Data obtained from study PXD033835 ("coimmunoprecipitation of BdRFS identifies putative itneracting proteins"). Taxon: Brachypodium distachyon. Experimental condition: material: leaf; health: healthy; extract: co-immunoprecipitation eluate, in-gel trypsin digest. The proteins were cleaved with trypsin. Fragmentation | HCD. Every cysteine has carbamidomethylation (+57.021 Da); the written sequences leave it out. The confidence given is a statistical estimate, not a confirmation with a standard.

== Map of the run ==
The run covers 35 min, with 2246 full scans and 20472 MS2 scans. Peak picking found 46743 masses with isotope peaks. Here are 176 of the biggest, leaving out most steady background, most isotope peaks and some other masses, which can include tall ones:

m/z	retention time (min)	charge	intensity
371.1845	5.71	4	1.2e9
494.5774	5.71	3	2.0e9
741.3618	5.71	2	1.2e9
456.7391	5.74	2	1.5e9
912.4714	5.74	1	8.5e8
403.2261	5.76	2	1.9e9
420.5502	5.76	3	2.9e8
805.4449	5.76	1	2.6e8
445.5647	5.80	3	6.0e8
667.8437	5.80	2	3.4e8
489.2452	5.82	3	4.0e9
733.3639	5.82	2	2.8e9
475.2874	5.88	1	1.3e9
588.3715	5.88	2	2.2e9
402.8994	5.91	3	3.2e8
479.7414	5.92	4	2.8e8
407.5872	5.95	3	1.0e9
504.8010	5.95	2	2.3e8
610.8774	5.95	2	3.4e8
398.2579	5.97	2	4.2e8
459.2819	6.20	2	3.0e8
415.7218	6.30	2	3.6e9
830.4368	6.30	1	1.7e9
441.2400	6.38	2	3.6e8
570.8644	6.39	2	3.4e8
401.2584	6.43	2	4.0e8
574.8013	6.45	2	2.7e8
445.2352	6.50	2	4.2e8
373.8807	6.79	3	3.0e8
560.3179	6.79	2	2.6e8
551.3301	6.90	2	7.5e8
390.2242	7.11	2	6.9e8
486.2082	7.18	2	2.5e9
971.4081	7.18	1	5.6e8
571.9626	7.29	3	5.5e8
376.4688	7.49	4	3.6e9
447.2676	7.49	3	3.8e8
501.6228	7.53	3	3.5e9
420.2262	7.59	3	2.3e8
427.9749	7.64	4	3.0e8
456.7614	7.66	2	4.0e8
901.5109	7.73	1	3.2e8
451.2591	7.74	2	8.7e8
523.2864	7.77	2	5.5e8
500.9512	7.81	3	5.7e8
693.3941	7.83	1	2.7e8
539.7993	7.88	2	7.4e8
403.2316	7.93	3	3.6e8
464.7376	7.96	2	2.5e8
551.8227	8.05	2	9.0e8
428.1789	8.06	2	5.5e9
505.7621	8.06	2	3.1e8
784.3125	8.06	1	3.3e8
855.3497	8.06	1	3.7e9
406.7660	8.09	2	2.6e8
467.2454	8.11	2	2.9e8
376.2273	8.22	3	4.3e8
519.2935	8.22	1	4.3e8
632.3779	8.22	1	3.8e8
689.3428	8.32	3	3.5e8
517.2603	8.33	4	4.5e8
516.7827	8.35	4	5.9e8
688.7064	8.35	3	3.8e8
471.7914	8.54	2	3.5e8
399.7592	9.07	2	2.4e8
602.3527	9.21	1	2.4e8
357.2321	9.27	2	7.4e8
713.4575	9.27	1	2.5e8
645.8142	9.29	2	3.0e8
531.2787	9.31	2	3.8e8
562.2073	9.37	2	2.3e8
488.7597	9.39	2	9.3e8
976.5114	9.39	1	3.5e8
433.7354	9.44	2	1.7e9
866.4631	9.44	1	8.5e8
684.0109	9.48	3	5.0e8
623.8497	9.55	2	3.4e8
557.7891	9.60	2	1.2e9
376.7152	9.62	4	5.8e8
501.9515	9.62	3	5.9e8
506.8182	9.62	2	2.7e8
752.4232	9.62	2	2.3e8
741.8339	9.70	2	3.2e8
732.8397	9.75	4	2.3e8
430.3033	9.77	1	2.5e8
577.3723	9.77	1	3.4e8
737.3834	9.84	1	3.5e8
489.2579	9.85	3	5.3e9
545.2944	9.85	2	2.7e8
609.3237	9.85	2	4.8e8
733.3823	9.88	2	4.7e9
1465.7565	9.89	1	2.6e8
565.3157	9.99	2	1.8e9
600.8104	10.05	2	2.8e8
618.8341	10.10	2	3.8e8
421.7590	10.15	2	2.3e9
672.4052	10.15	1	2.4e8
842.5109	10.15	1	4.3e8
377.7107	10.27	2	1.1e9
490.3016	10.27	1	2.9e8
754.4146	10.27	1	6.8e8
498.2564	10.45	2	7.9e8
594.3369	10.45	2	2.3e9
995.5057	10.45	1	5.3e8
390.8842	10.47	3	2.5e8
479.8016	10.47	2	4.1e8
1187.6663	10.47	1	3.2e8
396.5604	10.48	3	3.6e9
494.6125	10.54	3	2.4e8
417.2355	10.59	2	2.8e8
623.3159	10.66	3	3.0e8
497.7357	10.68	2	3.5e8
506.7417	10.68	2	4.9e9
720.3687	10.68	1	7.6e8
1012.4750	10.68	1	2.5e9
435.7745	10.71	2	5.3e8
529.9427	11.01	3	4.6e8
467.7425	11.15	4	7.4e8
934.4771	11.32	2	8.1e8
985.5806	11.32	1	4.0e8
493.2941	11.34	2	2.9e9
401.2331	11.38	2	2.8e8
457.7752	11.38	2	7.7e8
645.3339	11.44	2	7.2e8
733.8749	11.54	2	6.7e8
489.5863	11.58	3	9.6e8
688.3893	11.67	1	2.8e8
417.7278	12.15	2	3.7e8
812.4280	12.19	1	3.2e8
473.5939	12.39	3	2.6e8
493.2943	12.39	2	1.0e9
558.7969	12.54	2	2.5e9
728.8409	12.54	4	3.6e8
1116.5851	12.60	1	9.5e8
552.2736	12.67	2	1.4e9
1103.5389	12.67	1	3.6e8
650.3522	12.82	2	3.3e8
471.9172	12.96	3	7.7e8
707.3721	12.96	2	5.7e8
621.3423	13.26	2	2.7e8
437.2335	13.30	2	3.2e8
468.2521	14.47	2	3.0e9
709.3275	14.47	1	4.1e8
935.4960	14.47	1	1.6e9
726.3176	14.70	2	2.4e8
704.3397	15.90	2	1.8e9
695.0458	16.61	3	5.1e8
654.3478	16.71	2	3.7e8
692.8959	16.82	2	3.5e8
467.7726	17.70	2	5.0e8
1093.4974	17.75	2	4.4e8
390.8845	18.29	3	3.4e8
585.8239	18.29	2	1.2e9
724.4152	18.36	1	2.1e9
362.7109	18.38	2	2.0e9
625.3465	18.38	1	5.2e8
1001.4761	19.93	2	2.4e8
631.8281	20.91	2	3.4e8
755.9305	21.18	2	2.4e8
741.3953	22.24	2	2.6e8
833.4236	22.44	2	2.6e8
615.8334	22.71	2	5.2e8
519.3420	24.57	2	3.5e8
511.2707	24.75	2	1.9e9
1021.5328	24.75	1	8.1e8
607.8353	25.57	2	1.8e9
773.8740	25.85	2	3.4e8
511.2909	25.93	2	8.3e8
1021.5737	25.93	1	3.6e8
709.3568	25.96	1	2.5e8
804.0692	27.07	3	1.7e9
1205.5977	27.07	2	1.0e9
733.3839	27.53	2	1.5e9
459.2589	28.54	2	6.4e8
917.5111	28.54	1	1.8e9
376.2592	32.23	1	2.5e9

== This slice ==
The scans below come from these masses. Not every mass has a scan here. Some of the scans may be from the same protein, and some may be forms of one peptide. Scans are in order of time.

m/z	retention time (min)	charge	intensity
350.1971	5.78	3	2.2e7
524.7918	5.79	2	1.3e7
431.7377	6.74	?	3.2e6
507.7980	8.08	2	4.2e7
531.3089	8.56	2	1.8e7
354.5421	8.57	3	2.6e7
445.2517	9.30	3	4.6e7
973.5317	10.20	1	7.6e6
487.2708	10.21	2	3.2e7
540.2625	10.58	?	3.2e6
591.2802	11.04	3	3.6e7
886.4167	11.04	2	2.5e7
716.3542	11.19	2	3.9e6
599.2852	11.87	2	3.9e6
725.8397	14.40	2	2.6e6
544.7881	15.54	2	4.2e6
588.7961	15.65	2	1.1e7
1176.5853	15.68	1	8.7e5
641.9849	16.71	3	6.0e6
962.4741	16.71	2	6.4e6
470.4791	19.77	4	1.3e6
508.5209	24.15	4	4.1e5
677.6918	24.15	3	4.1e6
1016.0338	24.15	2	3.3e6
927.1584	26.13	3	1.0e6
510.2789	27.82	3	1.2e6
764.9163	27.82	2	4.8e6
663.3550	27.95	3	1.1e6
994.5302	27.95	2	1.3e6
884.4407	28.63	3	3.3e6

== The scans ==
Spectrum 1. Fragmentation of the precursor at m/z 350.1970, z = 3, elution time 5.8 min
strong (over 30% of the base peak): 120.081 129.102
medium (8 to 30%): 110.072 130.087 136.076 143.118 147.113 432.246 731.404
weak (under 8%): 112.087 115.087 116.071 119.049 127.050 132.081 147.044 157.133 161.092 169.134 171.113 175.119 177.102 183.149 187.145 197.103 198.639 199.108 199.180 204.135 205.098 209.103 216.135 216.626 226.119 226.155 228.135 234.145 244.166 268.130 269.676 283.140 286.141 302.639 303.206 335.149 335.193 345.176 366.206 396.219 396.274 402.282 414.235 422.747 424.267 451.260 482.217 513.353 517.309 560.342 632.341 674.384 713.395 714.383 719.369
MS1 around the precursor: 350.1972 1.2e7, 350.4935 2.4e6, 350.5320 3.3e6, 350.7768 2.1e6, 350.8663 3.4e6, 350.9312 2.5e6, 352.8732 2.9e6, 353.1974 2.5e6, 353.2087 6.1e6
Ions assigned:
| m/z | ion |
|---|---|
| 120.08 | Imm-F |
| 129.10 | y1-H2O |
| 130.09 | y1-NH3 |
| 143.12 | internal GL-CO |
| 147.11 | y1 |
| 171.11 | internal GL |
| 177.10 | a2 |
| 199.11 | internal PT |
| 205.10 | b2 |
| 216.14 | y2-H2O |
| 216.63 | y4++ |
| 226.16 | internal KP |
| 228.14 | internal GLG |
| 234.15 | y2 |
| 268.13 | internal PTS-H2O |
| 286.14 | internal PTS |
| 335.19 | y3 |
| 366.21 | y7++ |
| 414.24 | y4-H2O |
| 422.75 | y8++ |
| 432.25 | y4 |
| 451.26 | y9++ |
| 560.34 | y5 |
| 674.38 | y6 |
| 713.40 | y7-H2O |
| 731.40 | y7 |
Shortlist:
- FGLGNKPTSK - 99%
Source protein: inorganic diphosphatase (LOC100829807, I1IET3)

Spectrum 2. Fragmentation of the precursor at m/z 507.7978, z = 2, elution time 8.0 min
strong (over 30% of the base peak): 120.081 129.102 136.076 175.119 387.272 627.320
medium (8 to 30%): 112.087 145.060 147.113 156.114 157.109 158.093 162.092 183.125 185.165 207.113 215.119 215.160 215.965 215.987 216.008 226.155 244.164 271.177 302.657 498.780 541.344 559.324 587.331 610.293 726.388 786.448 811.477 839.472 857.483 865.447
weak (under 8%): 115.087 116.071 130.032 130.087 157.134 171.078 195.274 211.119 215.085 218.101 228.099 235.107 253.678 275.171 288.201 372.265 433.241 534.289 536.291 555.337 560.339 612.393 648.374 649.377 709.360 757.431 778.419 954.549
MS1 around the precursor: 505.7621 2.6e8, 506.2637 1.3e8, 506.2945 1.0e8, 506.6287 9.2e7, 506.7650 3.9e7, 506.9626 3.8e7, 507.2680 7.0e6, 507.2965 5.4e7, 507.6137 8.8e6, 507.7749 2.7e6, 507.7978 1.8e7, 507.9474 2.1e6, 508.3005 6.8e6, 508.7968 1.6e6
Ions assigned:
| m/z | ion |
|---|---|
| 112.09 | Imm-R-NH3 |
| 157.11 | y1-H2O |
| 158.09 | y1-NH3 |
| 175.12 | y1 |
| 211.12 | b2-NH3 |
| 271.18 | y2-NH3 |
| 288.20 | y2 |
| 387.27 | y3 |
| 498.78 | prec-NH3++ |
| 559.32 | y5 |
| 610.29 | b6-NH3 |
| 627.32 | b6 |
| 709.36 | b7-NH3 |
| 726.39 | b7 |
| 786.45 | y7 |
| 811.48 | a8 |
| 839.47 | b8 |
| 857.48 | y8 |
Shortlist:
- RANIGDVLR picked at isotope +1 - 99%
Source protein: inorganic diphosphatase (LOC100829807, I1IET3)

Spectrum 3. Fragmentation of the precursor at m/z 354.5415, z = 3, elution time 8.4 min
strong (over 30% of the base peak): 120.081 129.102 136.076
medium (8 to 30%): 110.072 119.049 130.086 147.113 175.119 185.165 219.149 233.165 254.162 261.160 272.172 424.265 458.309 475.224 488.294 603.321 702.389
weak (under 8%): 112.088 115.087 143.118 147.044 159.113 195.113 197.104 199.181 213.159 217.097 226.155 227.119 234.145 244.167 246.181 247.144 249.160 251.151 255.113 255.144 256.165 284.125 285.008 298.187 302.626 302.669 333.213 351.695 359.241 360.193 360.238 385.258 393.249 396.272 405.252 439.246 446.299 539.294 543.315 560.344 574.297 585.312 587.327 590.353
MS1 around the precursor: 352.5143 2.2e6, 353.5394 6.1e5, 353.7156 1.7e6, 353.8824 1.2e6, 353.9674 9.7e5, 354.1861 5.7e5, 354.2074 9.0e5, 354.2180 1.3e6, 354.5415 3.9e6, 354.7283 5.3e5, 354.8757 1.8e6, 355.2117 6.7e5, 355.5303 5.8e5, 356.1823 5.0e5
Ions assigned:
| m/z | ion |
|---|---|
| 112.09 | Imm-R-NH3 |
| 120.08 | Imm-F |
| 129.10 | y1-H2O |
| 130.09 | y1-NH3 |
| 147.11 | y1 |
| 219.15 | a2 |
| 247.14 | b2 |
| 351.70 | y7++ |
| 360.24 | y3 |
| 488.29 | y5 |
| 585.31 | y6-H2O |
| 603.32 | y6 |
| 702.39 | b7 |
Shortlist:
- VFLVDGAGRK - 99%
Source protein: inorganic diphosphatase (LOC100829807, I1IET3)

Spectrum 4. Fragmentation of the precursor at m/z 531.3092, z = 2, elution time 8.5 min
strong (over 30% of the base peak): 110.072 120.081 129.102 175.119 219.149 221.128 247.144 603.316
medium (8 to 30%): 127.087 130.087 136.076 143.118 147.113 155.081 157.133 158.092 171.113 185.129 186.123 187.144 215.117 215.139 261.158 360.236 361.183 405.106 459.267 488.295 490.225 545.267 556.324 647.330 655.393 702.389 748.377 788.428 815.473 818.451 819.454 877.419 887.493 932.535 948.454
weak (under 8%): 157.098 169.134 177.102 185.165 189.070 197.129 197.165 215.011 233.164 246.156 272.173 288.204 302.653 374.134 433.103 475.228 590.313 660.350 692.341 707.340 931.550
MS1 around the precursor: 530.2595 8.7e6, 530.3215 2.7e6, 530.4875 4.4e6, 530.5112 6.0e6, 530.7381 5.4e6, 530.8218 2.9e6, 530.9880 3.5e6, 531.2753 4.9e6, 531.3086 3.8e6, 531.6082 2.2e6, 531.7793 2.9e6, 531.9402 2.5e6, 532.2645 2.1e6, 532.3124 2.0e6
The same neutral mass as scan 3, in a different charge state and at about the same time. Recurring here: that scan's b2, b7, y1, y3, y5 and y6.
Ions assigned:
| m/z | ion |
|---|---|
| 120.08 | Imm-F |
| 129.10 | y1-H2O |
| 130.09 | y1-NH3 |
| 147.11 | y1 |
| 219.15 | a2 |
| 247.14 | b2 |
| 360.24 | y3 |
| 488.30 | y5 |
| 603.32 | y6 |
| 702.39 | b7 |
| 815.47 | y8 |
Shortlist:
- VFLVDGAGRK - 98%
Source protein: inorganic diphosphatase (LOC100829807, I1IET3)

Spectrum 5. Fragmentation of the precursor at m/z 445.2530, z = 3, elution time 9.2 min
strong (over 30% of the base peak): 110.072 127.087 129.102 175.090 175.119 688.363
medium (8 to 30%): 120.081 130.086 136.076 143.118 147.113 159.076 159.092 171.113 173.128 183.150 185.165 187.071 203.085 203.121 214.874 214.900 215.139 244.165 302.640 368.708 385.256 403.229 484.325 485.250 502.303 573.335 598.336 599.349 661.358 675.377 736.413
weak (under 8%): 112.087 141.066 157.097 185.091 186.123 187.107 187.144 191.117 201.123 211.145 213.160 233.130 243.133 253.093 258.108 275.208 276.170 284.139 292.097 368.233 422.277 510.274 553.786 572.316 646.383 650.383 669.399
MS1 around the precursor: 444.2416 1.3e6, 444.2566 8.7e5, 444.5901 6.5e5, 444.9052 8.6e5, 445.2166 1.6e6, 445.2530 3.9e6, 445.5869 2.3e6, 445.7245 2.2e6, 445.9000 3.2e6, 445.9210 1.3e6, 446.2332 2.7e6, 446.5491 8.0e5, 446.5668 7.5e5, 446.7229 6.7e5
Ions assigned:
| m/z | ion |
|---|---|
| 110.07 | Imm-H |
| 112.09 | Imm-R-NH3 |
| 159.09 | Imm-W |
| 175.12 | y1 |
| 211.15 | b2-NH3 |
| 368.23 | y3-NH3 |
| 368.71 | y6++ |
| 385.26 | y3 |
| 484.33 | y4 |
| 510.27 | y8++ |
| 553.79 | y9++ |
| 598.34 | b5 |
| 599.35 | y5 |
| 736.41 | y6 |
Shortlist:
- KVSPWHDVPLR - 99%
Source protein: inorganic diphosphatase (LOC100829807, I1IET3)

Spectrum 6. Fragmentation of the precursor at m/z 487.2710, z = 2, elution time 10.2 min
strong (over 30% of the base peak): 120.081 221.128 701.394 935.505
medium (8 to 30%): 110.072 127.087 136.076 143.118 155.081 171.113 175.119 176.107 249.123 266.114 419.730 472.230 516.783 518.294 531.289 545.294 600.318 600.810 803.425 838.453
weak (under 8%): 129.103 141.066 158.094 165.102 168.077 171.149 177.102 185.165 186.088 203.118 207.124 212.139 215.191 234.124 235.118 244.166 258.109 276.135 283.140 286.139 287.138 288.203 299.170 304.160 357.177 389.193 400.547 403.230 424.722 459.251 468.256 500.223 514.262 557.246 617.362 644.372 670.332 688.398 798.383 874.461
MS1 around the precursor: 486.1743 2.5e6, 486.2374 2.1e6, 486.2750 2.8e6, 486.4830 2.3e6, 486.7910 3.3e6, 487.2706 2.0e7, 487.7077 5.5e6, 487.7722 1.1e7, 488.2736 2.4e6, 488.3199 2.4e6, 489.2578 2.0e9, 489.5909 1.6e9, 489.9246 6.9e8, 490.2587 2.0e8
Ions assigned:
| m/z | ion |
|---|---|
| 143.12 | a2 |
| 158.09 | y1-NH3 |
| 171.11 | b2 |
| 175.12 | y1 |
| 286.14 | b3 |
| 288.20 | y2 |
| 357.18 | b4 |
| 518.29 | y4 |
| 617.36 | y5 |
| 688.40 | y6 |
| 803.43 | y7 |
| 874.46 | y8 |
Shortlist:
- VADAVTELR - 99%
Source protein: Photosystem II repair protein PSB27-H1, chloroplastic (LOC100827920, I1H5S8)

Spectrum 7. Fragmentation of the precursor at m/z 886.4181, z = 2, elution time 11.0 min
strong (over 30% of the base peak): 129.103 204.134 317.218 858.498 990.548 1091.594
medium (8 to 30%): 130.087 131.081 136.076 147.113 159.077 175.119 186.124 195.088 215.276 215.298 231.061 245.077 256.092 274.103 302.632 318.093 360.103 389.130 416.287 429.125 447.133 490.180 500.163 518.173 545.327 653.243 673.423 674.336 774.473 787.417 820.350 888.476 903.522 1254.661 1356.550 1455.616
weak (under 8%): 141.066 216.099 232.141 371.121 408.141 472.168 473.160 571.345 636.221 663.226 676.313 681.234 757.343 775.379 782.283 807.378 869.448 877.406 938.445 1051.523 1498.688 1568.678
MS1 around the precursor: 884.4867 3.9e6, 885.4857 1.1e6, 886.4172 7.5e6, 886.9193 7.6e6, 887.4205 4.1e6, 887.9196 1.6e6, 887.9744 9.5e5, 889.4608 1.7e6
Ions assigned:
| m/z | ion |
|---|---|
| 129.10 | y1-H2O |
| 130.09 | y1-NH3 |
| 131.08 | a2 |
| 136.08 | Imm-Y |
| 141.07 | b2-H2O |
| 147.11 | y1 |
| 159.08 | b2 |
| 186.12 | y2-H2O |
| 204.13 | y2 |
| 231.06 | internal DD |
| 245.08 | internal DE |
| 256.09 | b3-H2O |
| 274.10 | b3 |
| 317.22 | y3 |
| 318.09 | internal SDD |
| 360.10 | internal DDE |
| 371.12 | b4-H2O |
| 389.13 | b4 |
| 408.14 | internal DEY |
| 416.29 | y4 |
| 447.13 | internal SDDE |
| 490.18 | a5 |
| 500.16 | b5-H2O |
| 518.17 | b5 |
| 545.33 | y5 |
| 653.24 | a6 |
| 663.23 | b6-H2O |
| 673.42 | y6 |
| 681.23 | b6 |
| 774.47 | y7 |
| 782.28 | b7 |
| 807.38 | y14++ |
| 877.41 | prec-H2O++ |
| 903.52 | y8 |
| 990.55 | y9 |
| 1091.59 | y10 |
| 1254.66 | y11 |
| 1356.55 | b12 |
| 1455.62 | b13 |
Shortlist:
- ASDDEYTSETKEVIGK - 99%
Source protein: Photosystem II repair protein PSB27-H1, chloroplastic (LOC100827920, I1H5S8)

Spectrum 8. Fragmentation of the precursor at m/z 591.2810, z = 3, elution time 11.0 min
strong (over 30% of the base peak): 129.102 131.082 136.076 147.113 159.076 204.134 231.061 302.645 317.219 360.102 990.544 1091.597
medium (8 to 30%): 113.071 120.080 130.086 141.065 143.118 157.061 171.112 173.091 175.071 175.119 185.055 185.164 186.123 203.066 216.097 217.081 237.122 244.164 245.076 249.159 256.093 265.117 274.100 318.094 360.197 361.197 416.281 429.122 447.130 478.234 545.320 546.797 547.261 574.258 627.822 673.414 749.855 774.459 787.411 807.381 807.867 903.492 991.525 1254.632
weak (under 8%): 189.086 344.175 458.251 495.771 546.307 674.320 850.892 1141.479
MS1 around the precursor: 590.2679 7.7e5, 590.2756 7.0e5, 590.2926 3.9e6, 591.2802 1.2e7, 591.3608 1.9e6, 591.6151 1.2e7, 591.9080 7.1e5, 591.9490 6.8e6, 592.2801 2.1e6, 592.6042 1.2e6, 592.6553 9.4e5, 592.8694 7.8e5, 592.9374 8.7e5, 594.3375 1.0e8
The same neutral mass as scan 7, at another charge and at about the same time. The peaks in common include scan 7's y3, y4, y5, y6, y7, y9, y10 and y14++.
Ions assigned:
| m/z | ion |
|---|---|
| 129.10 | y1-H2O |
| 130.09 | y1-NH3 |
| 131.08 | a2 |
| 136.08 | Imm-Y |
| 141.07 | b2-H2O |
| 143.12 | internal IG-CO |
| 147.11 | y1 |
| 159.08 | b2 |
| 171.11 | internal IG |
| 175.07 | internal SD-CO |
| 185.06 | internal SD-H2O |
| 186.12 | y2-H2O |
| 189.09 | internal TS |
| 203.07 | internal SD |
| 204.13 | y2 |
| 217.08 | internal SE |
| 231.06 | internal DD |
| 237.12 | internal YT-CO |
| 245.08 | internal DE |
| 256.09 | b3-H2O |
| 265.12 | internal YT |
| 274.10 | b3 |
| 317.22 | y3 |
| 318.09 | internal SDD |
| 360.10 | internal DDE |
| 416.28 | y4 |
| 447.13 | internal SDDE |
| 495.77 | y9++ |
| 545.32 | y5 |
| 546.31 | y10++ |
| 627.82 | y11++ |
| 673.41 | y6 |
| 749.86 | y13++ |
| 774.46 | y7 |
| 807.38 | y14++ |
| 850.89 | y15++ |
| 903.49 | y8 |
| 990.54 | y9 |
| 1091.60 | y10 |
| 1254.63 | y11 |
Shortlist:
- ASDDEYTSETKEVIGK - 99%
Source protein: Photosystem II repair protein PSB27-H1, chloroplastic (LOC100827920, I1H5S8)

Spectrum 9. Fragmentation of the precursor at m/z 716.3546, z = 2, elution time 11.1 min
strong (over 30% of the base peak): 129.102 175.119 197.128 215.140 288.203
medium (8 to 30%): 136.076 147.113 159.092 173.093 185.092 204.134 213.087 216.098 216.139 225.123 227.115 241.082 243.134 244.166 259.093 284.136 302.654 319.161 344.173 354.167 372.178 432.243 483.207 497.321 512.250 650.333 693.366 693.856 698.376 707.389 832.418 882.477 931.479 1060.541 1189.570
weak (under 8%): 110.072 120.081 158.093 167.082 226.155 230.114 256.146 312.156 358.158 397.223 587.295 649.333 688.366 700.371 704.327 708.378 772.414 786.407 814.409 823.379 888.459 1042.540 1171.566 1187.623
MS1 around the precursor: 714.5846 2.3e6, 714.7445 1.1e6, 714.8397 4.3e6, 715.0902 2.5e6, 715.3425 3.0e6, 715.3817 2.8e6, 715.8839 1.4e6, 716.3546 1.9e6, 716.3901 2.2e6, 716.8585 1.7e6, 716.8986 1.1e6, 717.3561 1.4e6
Ions assigned:
| m/z | ion |
|---|---|
| 129.10 | y1-H2O |
| 147.11 | y1 |
| 215.14 | a2 |
| 225.12 | b2-H2O |
| 243.13 | b2 |
| 312.16 | internal PVD |
| 354.17 | b3-H2O |
| 372.18 | b3 |
| 483.21 | b4-H2O |
| 931.48 | y9 |
| 1042.54 | y10-H2O |
| 1060.54 | y10 |
| 1171.57 | y11-H2O |
| 1189.57 | y11 |
Shortlist:
- ELEEMGVPVDSVK - 70%
Source protein: Uncharacterized protein (LOC100844339, I1IWD0), if the peptide is right

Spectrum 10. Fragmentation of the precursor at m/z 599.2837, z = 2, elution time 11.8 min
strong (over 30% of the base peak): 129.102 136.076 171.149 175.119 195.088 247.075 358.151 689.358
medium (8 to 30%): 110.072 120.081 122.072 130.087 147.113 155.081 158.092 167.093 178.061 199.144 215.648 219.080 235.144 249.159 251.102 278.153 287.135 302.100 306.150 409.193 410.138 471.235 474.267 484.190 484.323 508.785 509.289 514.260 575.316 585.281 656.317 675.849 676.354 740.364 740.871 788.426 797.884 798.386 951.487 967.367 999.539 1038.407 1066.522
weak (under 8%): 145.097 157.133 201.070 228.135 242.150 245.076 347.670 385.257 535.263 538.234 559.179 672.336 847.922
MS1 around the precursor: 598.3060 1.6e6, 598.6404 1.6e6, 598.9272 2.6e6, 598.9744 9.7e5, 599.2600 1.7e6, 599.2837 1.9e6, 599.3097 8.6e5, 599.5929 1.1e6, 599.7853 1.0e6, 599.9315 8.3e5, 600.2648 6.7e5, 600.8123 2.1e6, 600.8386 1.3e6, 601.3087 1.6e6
Ions assigned:
| m/z | ion |
|---|---|
| 136.08 | Imm-Y |
| 158.09 | y1-NH3 |
| 175.12 | y1 |
| 219.08 | a2 |
| 247.08 | b2 |
| 287.14 | y2-NH3 |
| 410.14 | b3 |
| 474.27 | y4 |
| 575.32 | y5 |
| 672.34 | y6-NH3 |
| 689.36 | y6 |
| 788.43 | y7 |
| 951.49 | y8 |
| 1066.52 | y9 |
Shortlist:
- MDYVNTAVER - 99%
Source protein: cinnamyl-alcohol dehydrogenase (CAD3, I1IPY7)

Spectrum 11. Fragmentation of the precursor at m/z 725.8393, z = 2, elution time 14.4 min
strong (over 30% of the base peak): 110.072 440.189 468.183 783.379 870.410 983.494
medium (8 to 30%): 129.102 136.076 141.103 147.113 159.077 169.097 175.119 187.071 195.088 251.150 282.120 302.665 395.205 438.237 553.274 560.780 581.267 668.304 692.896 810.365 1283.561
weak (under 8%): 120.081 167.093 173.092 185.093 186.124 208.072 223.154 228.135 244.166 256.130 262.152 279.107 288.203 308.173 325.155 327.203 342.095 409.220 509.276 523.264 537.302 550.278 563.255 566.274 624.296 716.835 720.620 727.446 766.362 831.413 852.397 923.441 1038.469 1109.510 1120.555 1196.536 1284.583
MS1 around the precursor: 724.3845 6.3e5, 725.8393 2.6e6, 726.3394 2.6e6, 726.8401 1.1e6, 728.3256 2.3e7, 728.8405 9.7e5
Ions assigned:
| m/z | ion |
|---|---|
| 110.07 | Imm-H |
| 120.08 | Imm-F |
| 136.08 | Imm-Y |
| 159.08 | a2 |
| 167.09 | internal GH-CO |
| 175.12 | y1 |
| 185.09 | internal SP |
| 187.07 | b2 |
| 195.09 | internal GH |
| 223.15 | internal HL-CO |
| 251.15 | internal HL |
| 262.15 | y2 |
| 282.12 | internal SGH |
| 308.17 | internal GHL |
| 395.21 | internal SGHL |
| 409.22 | y3 |
| 440.19 | a5 |
| 468.18 | b5 |
| 523.26 | y4 |
| 553.27 | a6 |
| 560.78 | y9++ |
| 563.26 | b6-H2O |
| 581.27 | b6 |
| 624.30 | y11-NH3++ |
| 668.30 | b7 |
| 716.84 | prec-H2O++ |
| 783.38 | y6 |
| 852.40 | y7-H2O |
| 870.41 | y7 |
| 983.49 | y8 |
| 1120.56 | y9 |
Shortlist:
- DASGHLSPYNFSR - 99%
Source protein: cinnamyl-alcohol dehydrogenase (CAD3, I1IPY7)

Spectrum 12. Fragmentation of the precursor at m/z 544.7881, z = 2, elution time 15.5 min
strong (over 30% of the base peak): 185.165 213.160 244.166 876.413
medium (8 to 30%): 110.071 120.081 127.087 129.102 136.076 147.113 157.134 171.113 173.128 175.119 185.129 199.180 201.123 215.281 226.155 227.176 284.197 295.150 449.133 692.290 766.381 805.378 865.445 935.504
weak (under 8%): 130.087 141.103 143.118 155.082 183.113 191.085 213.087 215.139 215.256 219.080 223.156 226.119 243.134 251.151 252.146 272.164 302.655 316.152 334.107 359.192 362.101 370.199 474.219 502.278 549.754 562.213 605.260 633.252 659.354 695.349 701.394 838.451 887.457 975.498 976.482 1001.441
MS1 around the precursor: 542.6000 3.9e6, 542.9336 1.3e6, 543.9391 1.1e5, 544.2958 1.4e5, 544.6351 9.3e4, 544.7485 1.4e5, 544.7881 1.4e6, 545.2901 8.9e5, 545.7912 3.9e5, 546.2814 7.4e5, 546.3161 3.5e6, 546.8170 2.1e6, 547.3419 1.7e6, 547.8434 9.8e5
Ions assigned:
| m/z | ion |
|---|---|
| 129.10 | y1-H2O |
| 130.09 | y1-NH3 |
| 143.12 | internal VA-CO |
| 147.11 | y1 |
| 157.13 | internal AI-CO |
| 171.11 | internal VA |
| 173.13 | internal IS-CO |
| 183.11 | internal IS-H2O |
| 185.13 | internal AI |
| 185.17 | a2 |
| 191.09 | internal SM-CO |
| 201.12 | internal IS |
| 213.09 | internal DP |
| 213.16 | b2 |
| 219.08 | internal SM |
| 226.16 | y2-H2O |
| 244.17 | y2 |
| 284.20 | b3 |
| 334.11 | internal SMD |
| 359.19 | y3 |
| 362.10 | internal MDD |
| 449.13 | internal SMDD |
| 474.22 | y4 |
| 605.26 | y5 |
| 692.29 | y6 |
| 805.38 | y7 |
| 876.41 | y8 |
Shortlist:
- IVAISMDDPK - 99%
Source protein: inorganic diphosphatase (LOC100829807, I1IET3)

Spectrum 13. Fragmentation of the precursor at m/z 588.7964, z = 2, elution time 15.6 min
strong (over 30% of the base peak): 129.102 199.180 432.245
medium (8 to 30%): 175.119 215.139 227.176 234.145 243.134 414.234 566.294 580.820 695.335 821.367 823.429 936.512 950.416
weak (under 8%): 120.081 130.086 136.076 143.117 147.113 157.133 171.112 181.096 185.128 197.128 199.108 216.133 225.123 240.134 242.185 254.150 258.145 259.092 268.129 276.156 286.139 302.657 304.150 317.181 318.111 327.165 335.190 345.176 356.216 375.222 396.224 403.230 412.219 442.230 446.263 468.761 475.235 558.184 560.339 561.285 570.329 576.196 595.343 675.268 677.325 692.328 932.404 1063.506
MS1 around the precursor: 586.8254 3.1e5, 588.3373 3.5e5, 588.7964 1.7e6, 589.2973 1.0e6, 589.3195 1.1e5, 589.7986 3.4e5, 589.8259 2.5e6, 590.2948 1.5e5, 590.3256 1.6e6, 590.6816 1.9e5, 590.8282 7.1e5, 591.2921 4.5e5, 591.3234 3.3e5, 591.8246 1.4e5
Ions assigned:
| m/z | ion |
|---|---|
| 129.10 | y1-H2O |
| 130.09 | y1-NH3 |
| 147.11 | y1 |
| 199.18 | a2 |
| 227.18 | b2 |
| 258.15 | y2-H2O |
| 276.16 | y2 |
| 286.14 | internal DAV |
| 318.11 | internal MDA |
| 356.22 | b3 |
| 375.22 | y3 |
| 446.26 | y4 |
| 561.29 | y5 |
| 692.33 | y6 |
| 821.37 | y7 |
| 932.40 | y8-H2O |
| 950.42 | y8 |
| 1063.51 | y9 |
Shortlist:
- ILEEMDAVEK - 99%
Source protein: Photosystem II repair protein PSB27-H1, chloroplastic (LOC100827920, I1H5S8)

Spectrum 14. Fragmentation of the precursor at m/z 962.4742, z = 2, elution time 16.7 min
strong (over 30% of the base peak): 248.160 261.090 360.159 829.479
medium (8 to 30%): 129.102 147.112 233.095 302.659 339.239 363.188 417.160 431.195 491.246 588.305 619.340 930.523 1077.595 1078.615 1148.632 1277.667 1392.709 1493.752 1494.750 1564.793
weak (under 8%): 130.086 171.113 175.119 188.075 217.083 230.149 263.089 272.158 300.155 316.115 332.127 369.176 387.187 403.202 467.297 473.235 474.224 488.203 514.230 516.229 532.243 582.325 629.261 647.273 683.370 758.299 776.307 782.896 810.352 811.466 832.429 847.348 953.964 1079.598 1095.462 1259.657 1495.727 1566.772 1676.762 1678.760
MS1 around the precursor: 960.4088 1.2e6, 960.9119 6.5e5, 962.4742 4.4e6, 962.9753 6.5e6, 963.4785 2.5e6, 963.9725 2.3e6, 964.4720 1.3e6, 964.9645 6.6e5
Ions assigned:
| m/z | ion |
|---|---|
| 129.10 | y1-H2O |
| 130.09 | y1-NH3 |
| 147.11 | y1 |
| 171.11 | internal VA |
| 217.08 | internal TD |
| 230.15 | y2-H2O |
| 233.10 | a2 |
| 248.16 | y2 |
| 261.09 | b2 |
| 272.16 | internal VAT |
| 300.16 | internal EVA |
| 316.12 | internal DEA |
| 339.24 | internal PIK |
| 360.16 | b3 |
| 363.19 | y3 |
| 387.19 | internal VATD |
| 403.20 | a4 |
| 417.16 | internal ATDE |
| 431.20 | b4 |
| 467.30 | internal PIKQ |
| 473.24 | y4-H2O |
| 474.22 | y4-NH3 |
| 491.25 | y4 |
| 514.23 | b5-H2O |
| 532.24 | b5 |
| 582.33 | internal PIKQD |
| 619.34 | y5 |
| 629.26 | b6-H2O |
| 647.27 | b6 |
| 683.37 | internal PIKQDT |
| 758.30 | b7-H2O |
| 776.31 | b7 |
| 782.90 | y14++ |
| 811.47 | y7-H2O |
| 829.48 | y7 |
| 832.43 | y15++ |
| 847.35 | b8 |
| 930.52 | y8 |
| 953.96 | prec-NH3++ |
| 1077.60 | y9 |
| 1095.46 | b10 |
| 1148.63 | y10 |
| 1259.66 | y11-H2O |
| 1277.67 | y11 |
| 1392.71 | y12 |
| 1493.75 | y13 |
| 1494.75 | y13 13C |
| 1564.79 | y14 |
Shortlist:
- MEVATDEAFTPIKQDTK - 99%
Source protein: inorganic diphosphatase (LOC100829807, I1IET3)

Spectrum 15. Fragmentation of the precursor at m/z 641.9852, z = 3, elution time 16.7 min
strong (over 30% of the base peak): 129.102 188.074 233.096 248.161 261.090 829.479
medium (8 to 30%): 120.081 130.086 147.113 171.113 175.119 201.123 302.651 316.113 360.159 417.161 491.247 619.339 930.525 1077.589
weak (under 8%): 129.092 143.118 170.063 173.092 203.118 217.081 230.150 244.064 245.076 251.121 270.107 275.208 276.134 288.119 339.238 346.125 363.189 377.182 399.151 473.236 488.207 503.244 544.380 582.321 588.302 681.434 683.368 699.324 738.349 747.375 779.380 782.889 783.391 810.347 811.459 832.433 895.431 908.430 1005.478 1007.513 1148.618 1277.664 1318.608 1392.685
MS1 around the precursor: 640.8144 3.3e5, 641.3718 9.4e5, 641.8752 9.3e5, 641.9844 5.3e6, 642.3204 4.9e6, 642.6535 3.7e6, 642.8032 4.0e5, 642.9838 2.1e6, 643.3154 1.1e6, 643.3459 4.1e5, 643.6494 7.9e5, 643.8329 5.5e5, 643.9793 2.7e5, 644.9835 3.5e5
Same neutral mass as scan 14, in a different charge state and at about the same time. Shared peaks include that scan's y7, y8, y9, y10, y11, y12, y14++ and y15++.
Ions assigned:
| m/z | ion |
|---|---|
| 120.08 | Imm-F |
| 129.10 | y1-H2O |
| 130.09 | y1-NH3 |
| 143.12 | internal VA-CO |
| 147.11 | y1 |
| 171.11 | internal VA |
| 173.09 | y3-H2O++ |
| 217.08 | internal TD |
| 230.15 | y2-H2O |
| 233.10 | a2 |
| 245.08 | internal DE |
| 248.16 | y2 |
| 261.09 | b2 |
| 270.11 | internal ATD-H2O |
| 288.12 | internal ATD |
| 316.11 | internal DEA |
| 339.24 | internal PIK |
| 346.13 | internal TDE |
| 360.16 | b3 |
| 363.19 | y3 |
| 417.16 | internal ATDE |
| 473.24 | y4-H2O |
| 491.25 | y4 |
| 582.32 | internal PIKQD |
| 619.34 | y5 |
| 683.37 | internal PIKQDT |
| 747.38 | y13++ |
| 782.89 | y14++ |
| 783.39 | y14++ 13C |
| 811.46 | y7-H2O |
| 829.48 | y7 |
| 832.43 | y15++ |
| 930.53 | y8 |
| 1077.59 | y9 |
| 1148.62 | y10 |
| 1277.66 | y11 |
| 1392.69 | y12 |
Shortlist:
- MEVATDEAFTPIKQDTK - 99%
Source protein: inorganic diphosphatase (LOC100829807, I1IET3)

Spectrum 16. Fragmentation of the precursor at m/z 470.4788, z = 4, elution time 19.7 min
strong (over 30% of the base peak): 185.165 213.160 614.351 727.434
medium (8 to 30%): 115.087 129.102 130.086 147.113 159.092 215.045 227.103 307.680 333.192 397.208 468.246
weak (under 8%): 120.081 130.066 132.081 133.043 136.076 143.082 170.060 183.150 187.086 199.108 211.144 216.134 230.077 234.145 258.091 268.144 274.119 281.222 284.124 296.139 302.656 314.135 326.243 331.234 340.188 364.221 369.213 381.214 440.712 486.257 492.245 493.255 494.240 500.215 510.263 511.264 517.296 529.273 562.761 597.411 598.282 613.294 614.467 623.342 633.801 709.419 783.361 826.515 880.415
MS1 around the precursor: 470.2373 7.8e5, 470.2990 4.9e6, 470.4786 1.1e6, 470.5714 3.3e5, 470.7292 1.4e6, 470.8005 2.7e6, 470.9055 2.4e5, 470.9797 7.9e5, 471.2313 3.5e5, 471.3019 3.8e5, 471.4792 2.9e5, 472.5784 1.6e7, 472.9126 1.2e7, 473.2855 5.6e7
Ions assigned: none
Shortlist: no confident match

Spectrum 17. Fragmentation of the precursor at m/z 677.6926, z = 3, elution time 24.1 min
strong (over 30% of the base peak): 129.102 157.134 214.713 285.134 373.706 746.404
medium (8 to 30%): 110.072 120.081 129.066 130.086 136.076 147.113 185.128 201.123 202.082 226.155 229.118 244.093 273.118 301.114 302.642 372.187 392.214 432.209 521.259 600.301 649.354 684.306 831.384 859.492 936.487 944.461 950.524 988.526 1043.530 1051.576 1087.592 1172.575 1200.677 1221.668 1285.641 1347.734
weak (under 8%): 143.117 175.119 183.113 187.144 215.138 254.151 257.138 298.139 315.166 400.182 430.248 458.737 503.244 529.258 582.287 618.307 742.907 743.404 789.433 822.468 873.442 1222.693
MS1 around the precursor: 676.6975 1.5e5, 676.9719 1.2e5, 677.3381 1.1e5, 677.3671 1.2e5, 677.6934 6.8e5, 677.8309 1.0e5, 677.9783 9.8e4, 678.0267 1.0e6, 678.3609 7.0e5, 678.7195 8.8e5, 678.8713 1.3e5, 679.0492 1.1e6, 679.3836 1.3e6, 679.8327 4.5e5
Ions assigned:
| m/z | ion |
|---|---|
| 110.07 | Imm-H |
| 120.08 | Imm-F |
| 129.07 | b2 |
| 129.10 | y1-H2O |
| 130.09 | y1-NH3 |
| 147.11 | y1 |
| 201.12 | y2-NH3 |
| 226.16 | internal PK |
| 229.12 | internal VE |
| 244.09 | b3 |
| 257.14 | internal FH-CO |
| 273.12 | a4 |
| 285.13 | internal FH |
| 301.11 | b4 |
| 372.19 | a5 |
| 373.71 | y7++ |
| 392.21 | y4 |
| 400.18 | b5 |
| 430.25 | y8++ |
| 432.21 | internal KESS |
| 503.24 | y5-H2O |
| 521.26 | y5 |
| 529.26 | internal PKESS |
| 600.30 | internal PKESSA |
| 649.35 | y6 |
| 684.31 | b7 |
| 742.91 | y13++ |
| 743.40 | y13++ 13C |
| 746.40 | y7 |
| 831.38 | b8 |
| 859.49 | y8 |
| 944.46 | b9 |
| 988.53 | y9 |
| 1043.53 | b10 |
| 1087.59 | y10 |
| 1172.58 | b11 |
| 1200.68 | y11 |
Shortlist:
- AGDGVFHFIVEIPKESSAK - 99%
Source protein: inorganic diphosphatase (LOC100829807, I1IET3)

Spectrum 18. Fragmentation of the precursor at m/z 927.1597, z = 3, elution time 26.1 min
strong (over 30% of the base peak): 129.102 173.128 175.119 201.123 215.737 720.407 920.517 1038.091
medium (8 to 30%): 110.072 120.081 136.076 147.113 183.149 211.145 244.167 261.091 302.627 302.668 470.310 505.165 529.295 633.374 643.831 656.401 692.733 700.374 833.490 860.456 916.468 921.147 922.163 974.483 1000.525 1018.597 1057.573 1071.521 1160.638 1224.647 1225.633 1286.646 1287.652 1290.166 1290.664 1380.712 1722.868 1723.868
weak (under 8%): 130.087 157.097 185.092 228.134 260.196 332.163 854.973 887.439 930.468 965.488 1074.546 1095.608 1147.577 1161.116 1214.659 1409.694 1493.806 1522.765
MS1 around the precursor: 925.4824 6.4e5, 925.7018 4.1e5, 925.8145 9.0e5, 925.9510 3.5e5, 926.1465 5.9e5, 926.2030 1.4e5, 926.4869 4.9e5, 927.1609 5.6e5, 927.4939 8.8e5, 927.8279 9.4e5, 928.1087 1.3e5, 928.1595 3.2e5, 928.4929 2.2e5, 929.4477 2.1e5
Ions assigned:
| m/z | ion |
|---|---|
| 110.07 | Imm-H |
| 136.08 | Imm-Y |
| 173.13 | a2 |
| 175.12 | y1 |
| 183.15 | internal PL-CO |
| 201.12 | b2 |
| 211.15 | internal PL |
| 228.13 | internal LGG |
| 261.09 | internal ME |
| 332.16 | b3 |
| 470.31 | y4 |
| 529.30 | y9++ |
| 633.37 | y5 |
| 643.83 | y12++ |
| 700.37 | y13++ |
| 720.41 | y6 |
| 833.49 | y7 |
| 854.97 | y16++ |
| 920.52 | y8 |
| 921.15 | prec-H2O+++ |
| 930.47 | b17++ |
| 1038.09 | y19++ |
| 1057.57 | y9 |
| 1071.52 | b9 |
| 1095.61 | y20++ |
| 1224.65 | y22++ |
| 1286.65 | y12 |
| 1287.65 | y12 13C |
| 1290.17 | y23++ |
| 1290.66 | y23++ 13C |
| 1380.71 | b12 |
| 1493.81 | b13 |
| 1722.87 | b16 |
| 1723.87 | b16 13C |
Shortlist:
- TVMEEDPLRPLVLGGDHSISYPVVR - 99%
Source protein: Arginase 1, mitochondrial (LOC100821269, I1IVW5)

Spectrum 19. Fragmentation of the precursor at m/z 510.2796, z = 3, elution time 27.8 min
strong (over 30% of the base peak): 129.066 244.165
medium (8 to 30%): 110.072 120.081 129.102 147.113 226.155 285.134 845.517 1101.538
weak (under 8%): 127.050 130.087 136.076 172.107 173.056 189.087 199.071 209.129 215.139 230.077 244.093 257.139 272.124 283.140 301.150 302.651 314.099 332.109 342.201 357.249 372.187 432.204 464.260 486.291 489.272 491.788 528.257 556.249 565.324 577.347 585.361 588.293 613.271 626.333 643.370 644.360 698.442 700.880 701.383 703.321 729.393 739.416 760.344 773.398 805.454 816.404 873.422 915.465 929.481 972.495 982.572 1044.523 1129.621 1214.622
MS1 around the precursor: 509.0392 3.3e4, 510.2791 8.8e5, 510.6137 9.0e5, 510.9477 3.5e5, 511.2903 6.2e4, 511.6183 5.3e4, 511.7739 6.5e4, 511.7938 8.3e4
Compared with scan 17, this peptide measures about 502.24 Da lighter. Recurring here: that scan's b2, b3 and y1. Moved by the same mass: that scan's y7 to 244.17 (y2 here), y8 to 357.25 (y3 here), y9 to 486.29 (y4 here), y10 to 585.36 (y5 here), y11 to 698.44 (y6 here).
Ions assigned:
| m/z | ion |
|---|---|
| 110.07 | Imm-H |
| 120.08 | Imm-F |
| 129.07 | b2 |
| 129.10 | y1-H2O |
| 130.09 | y1-NH3 |
| 147.11 | y1 |
| 173.06 | internal GD |
| 226.16 | y2-H2O |
| 230.08 | internal GDG |
| 244.09 | b3 |
| 244.17 | y2 |
| 257.14 | internal FH-CO |
| 272.12 | internal DGV |
| 285.13 | internal FH |
| 342.20 | internal IVE |
| 357.25 | y3 |
| 432.20 | internal FHF |
| 486.29 | y4 |
| 489.27 | internal FIVE |
| 491.79 | y8++ |
| 565.32 | y9++ |
| 585.36 | y5 |
| 643.37 | y11++ |
| 698.44 | y6 |
| 700.88 | y12++ |
| 701.38 | y12++ 13C |
| 729.39 | y13++ |
| 845.52 | y7 |
| 982.57 | y8 |
Shortlist:
- AGDGVFHFIVEIPK - 99%
Source protein: inorganic diphosphatase (LOC100829807, I1IET3)

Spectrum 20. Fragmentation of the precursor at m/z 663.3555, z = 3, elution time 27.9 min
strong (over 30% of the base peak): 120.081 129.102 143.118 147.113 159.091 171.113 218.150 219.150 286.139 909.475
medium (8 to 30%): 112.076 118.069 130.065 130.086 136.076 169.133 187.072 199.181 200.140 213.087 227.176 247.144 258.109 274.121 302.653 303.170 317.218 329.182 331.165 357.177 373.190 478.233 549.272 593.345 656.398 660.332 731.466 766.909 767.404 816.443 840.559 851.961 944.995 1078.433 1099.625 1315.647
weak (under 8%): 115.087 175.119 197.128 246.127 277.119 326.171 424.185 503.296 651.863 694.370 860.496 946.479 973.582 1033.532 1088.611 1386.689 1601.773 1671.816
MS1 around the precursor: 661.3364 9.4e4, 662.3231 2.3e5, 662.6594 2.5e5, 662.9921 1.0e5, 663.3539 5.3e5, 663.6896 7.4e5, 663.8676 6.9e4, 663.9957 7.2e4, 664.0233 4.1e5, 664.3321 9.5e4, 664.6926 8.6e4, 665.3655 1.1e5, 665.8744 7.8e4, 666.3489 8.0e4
Against scan 6, this peptide measures about 1014.52 Da heavier. Recurring here: scan 6's b2, b3 and b4.
Ions assigned:
| m/z | ion |
|---|---|
| 129.10 | y1-H2O |
| 130.09 | y1-NH3 |
| 143.12 | a2 |
| 147.11 | y1 |
| 159.09 | Imm-W |
| 171.11 | b2 |
| 187.07 | internal AD |
| 200.14 | y2-H2O |
| 218.15 | y2 |
| 258.11 | internal ADA |
| 274.12 | internal SW |
| 286.14 | b3 |
| 317.22 | y3 |
| 329.18 | a4 |
| 357.18 | b4 |
| 373.19 | internal SWV |
| 503.30 | y4 |
| 651.86 | y11++ |
| 766.91 | y13++ |
| 767.40 | y13++ 13C |
| 816.44 | y14++ |
| 851.96 | y15++ |
| 909.48 | y16++ |
| 945.00 | y17++ |
| 1033.53 | y9 |
Shortlist:
- VADAVTELRELSNSWVAK - 99%
Source protein: Photosystem II repair protein PSB27-H1, chloroplastic (LOC100827920, I1H5S8)

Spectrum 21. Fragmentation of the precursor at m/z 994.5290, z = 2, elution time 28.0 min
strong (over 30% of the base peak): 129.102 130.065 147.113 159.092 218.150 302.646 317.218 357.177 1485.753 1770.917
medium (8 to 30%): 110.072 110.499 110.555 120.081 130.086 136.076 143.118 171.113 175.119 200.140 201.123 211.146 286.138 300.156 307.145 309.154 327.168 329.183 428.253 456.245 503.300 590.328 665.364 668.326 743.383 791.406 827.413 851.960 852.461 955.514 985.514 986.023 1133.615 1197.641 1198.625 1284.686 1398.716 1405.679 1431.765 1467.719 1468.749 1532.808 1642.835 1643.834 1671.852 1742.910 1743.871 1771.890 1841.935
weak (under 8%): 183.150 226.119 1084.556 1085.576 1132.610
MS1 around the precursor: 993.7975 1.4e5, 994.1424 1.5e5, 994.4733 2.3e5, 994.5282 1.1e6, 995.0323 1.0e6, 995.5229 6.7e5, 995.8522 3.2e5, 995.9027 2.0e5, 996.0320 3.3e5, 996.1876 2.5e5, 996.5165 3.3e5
The same neutral mass as scan 20, at another charge and at about the same time. Recurring here: that scan's b2, b3, b4, y1, y2, y3, y4 and y15++.
Ions assigned:
| m/z | ion |
|---|---|
| 129.10 | y1-H2O |
| 130.09 | y1-NH3 |
| 143.12 | a2 |
| 147.11 | y1 |
| 159.09 | Imm-W |
| 171.11 | b2 |
| 200.14 | y2-H2O |
| 201.12 | y2-NH3 |
| 218.15 | y2 |
| 286.14 | b3 |
| 317.22 | y3 |
| 329.18 | a4 |
| 357.18 | b4 |
| 428.25 | a5 |
| 456.25 | b5 |
| 503.30 | y4 |
| 590.33 | y5 |
| 668.33 | b7-H2O |
| 743.38 | b14++ |
| 791.41 | y7 |
| 827.41 | b15-H2O++ |
| 851.96 | y15++ |
| 852.46 | y15++ 13C |
| 955.51 | b9 |
| 985.51 | prec-H2O++ |
| 986.02 | prec-NH3++ |
| 1084.56 | b10 |
| 1197.64 | b11 |
| 1284.69 | b12 |
| 1398.72 | b13 |
| 1431.77 | y12 |
| 1467.72 | b14-H2O |
| 1468.75 | b14-NH3 |
| 1485.75 | b14 |
| 1532.81 | y13 |
| 1643.83 | a15 |
| 1671.85 | b15 |
| 1742.91 | a16 |
| 1770.92 | b16 |
| 1841.94 | b17 |
Shortlist:
- VADAVTELRELSNSWVAK - 99%
Source protein: Photosystem II repair protein PSB27-H1, chloroplastic (LOC100827920, I1H5S8)

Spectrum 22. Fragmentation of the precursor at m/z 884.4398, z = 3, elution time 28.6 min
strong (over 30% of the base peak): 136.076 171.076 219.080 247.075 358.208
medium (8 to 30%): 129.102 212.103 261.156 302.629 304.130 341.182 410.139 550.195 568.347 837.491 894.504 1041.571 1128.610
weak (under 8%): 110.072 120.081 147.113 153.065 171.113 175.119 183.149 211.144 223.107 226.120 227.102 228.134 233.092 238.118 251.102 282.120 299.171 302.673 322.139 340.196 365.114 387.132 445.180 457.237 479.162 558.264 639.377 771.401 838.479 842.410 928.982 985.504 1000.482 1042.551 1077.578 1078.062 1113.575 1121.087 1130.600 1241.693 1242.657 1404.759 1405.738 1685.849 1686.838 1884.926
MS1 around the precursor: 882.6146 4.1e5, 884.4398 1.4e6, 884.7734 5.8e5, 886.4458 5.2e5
Ions assigned:
| m/z | ion |
|---|---|
| 110.07 | Imm-H |
| 120.08 | Imm-F |
| 129.10 | y1-H2O |
| 136.08 | Imm-Y |
| 147.11 | y1 |
| 171.11 | internal AV |
| 183.15 | internal PI-CO |
| 211.14 | internal PI |
| 212.10 | internal PN |
| 219.08 | a2 |
| 223.11 | internal YS-CO |
| 228.13 | internal LN |
| 233.09 | internal YS-H2O |
| 247.08 | b2 |
| 251.10 | internal YS |
| 261.16 | y2 |
| 282.12 | internal SGH |
| 299.17 | internal ALN |
| 304.13 | internal YSA-H2O |
| 322.14 | internal YSA |
| 340.20 | y3-H2O |
| 341.18 | y3-NH3 |
| 358.21 | y3 |
| 410.14 | b3 |
| 445.18 | internal SGHY |
| 479.16 | b4-H2O |
| 550.20 | b5-H2O |
| 568.35 | y5 |
| 639.38 | y6 |
| 771.40 | y14++ |
| 837.49 | y8 |
| 894.50 | y9 |
| 985.50 | y19++ |
| 1041.57 | y10 |
| 1077.58 | y21++ |
| 1121.09 | y22++ |
| 1128.61 | y11 |
| 1241.69 | y12 |
| 1404.76 | y13 |
| 1685.85 | y16 |
Shortlist:
- DMYSALNAVSGHYISFGPTAPIPNK picked at isotope +1 - 98%
Source protein: Photosystem II repair protein PSB27-H1, chloroplastic (LOC100827920, I1H5S8)

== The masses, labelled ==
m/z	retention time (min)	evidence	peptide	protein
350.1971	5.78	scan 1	FGLGNKPTSK	inorganic diphosphatase (I1IET3)
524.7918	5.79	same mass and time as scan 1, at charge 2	FGLGNKPTSK	inorganic diphosphatase (I1IET3)
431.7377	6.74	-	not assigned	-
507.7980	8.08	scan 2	RANIGDVLR picked at isotope +1	inorganic diphosphatase (I1IET3)
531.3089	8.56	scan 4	VFLVDGAGRK	inorganic diphosphatase (I1IET3)
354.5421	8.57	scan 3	VFLVDGAGRK	inorganic diphosphatase (I1IET3)
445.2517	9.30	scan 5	KVSPWHDVPLR	inorganic diphosphatase (I1IET3)
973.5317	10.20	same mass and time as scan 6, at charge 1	VADAVTELR	Photosystem II repair protein PSB27-H1, chloroplastic (I1H5S8)
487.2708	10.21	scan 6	VADAVTELR	Photosystem II repair protein PSB27-H1, chloroplastic (I1H5S8)
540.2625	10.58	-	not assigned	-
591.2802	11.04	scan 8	ASDDEYTSETKEVIGK	Photosystem II repair protein PSB27-H1, chloroplastic (I1H5S8)
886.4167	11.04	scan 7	ASDDEYTSETKEVIGK	Photosystem II repair protein PSB27-H1, chloroplastic (I1H5S8)
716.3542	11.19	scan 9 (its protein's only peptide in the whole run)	ELEEMGVPVDSVK (uncertain)	Uncharacterized protein (I1IWD0), if the peptide is right (rests on one peptide)
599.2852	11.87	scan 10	MDYVNTAVER	CAD3
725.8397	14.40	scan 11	DASGHLSPYNFSR	CAD3
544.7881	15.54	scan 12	IVAISMDDPK	inorganic diphosphatase (I1IET3)
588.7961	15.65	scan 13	ILEEMDAVEK	Photosystem II repair protein PSB27-H1, chloroplastic (I1H5S8)
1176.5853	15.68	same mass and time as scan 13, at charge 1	ILEEMDAVEK	Photosystem II repair protein PSB27-H1, chloroplastic (I1H5S8)
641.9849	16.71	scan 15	MEVATDEAFTPIKQDTK	inorganic diphosphatase (I1IET3)
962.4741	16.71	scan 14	MEVATDEAFTPIKQDTK	inorganic diphosphatase (I1IET3)
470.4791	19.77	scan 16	not assigned	-
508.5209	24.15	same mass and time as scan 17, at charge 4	AGDGVFHFIVEIPKESSAK	inorganic diphosphatase (I1IET3)
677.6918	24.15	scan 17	AGDGVFHFIVEIPKESSAK	inorganic diphosphatase (I1IET3)
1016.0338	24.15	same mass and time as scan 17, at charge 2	AGDGVFHFIVEIPKESSAK	inorganic diphosphatase (I1IET3)
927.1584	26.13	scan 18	TVMEEDPLRPLVLGGDHSISYPVVR	Arginase 1, mitochondrial (I1IVW5)
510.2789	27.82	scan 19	AGDGVFHFIVEIPK	inorganic diphosphatase (I1IET3)
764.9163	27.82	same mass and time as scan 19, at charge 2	AGDGVFHFIVEIPK	inorganic diphosphatase (I1IET3)
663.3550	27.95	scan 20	VADAVTELRELSNSWVAK	Photosystem II repair protein PSB27-H1, chloroplastic (I1H5S8)
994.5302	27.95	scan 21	VADAVTELRELSNSWVAK	Photosystem II repair protein PSB27-H1, chloroplastic (I1H5S8)
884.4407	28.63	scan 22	DMYSALNAVSGHYISFGPTAPIPNK picked at isotope +1	Photosystem II repair protein PSB27-H1, chloroplastic (I1H5S8)

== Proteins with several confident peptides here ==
- Scans 1, 2, 3, 4, 5, 12, 14, 15, 17 and 19: 8 peptides of inorganic diphosphatase (LOC100829807, I1IET3). These scans cover residues 69-124, 175-183, 202-211 and 250-259 of its 289 residues.
- Scans 6, 7, 8, 13, 20, 21 and 22: 5 peptides of Photosystem II repair protein PSB27-H1, chloroplastic (LOC100827920, I1H5S8). These scans cover residues 68-83, 97-114, 129-153 and 158-167 of its 173 residues.
- Scans 10 and 11: 2 peptides of cinnamyl-alcohol dehydrogenase (CAD3, I1IPY7). These scans cover residues 14-26 and 324-333 of its 357 residues.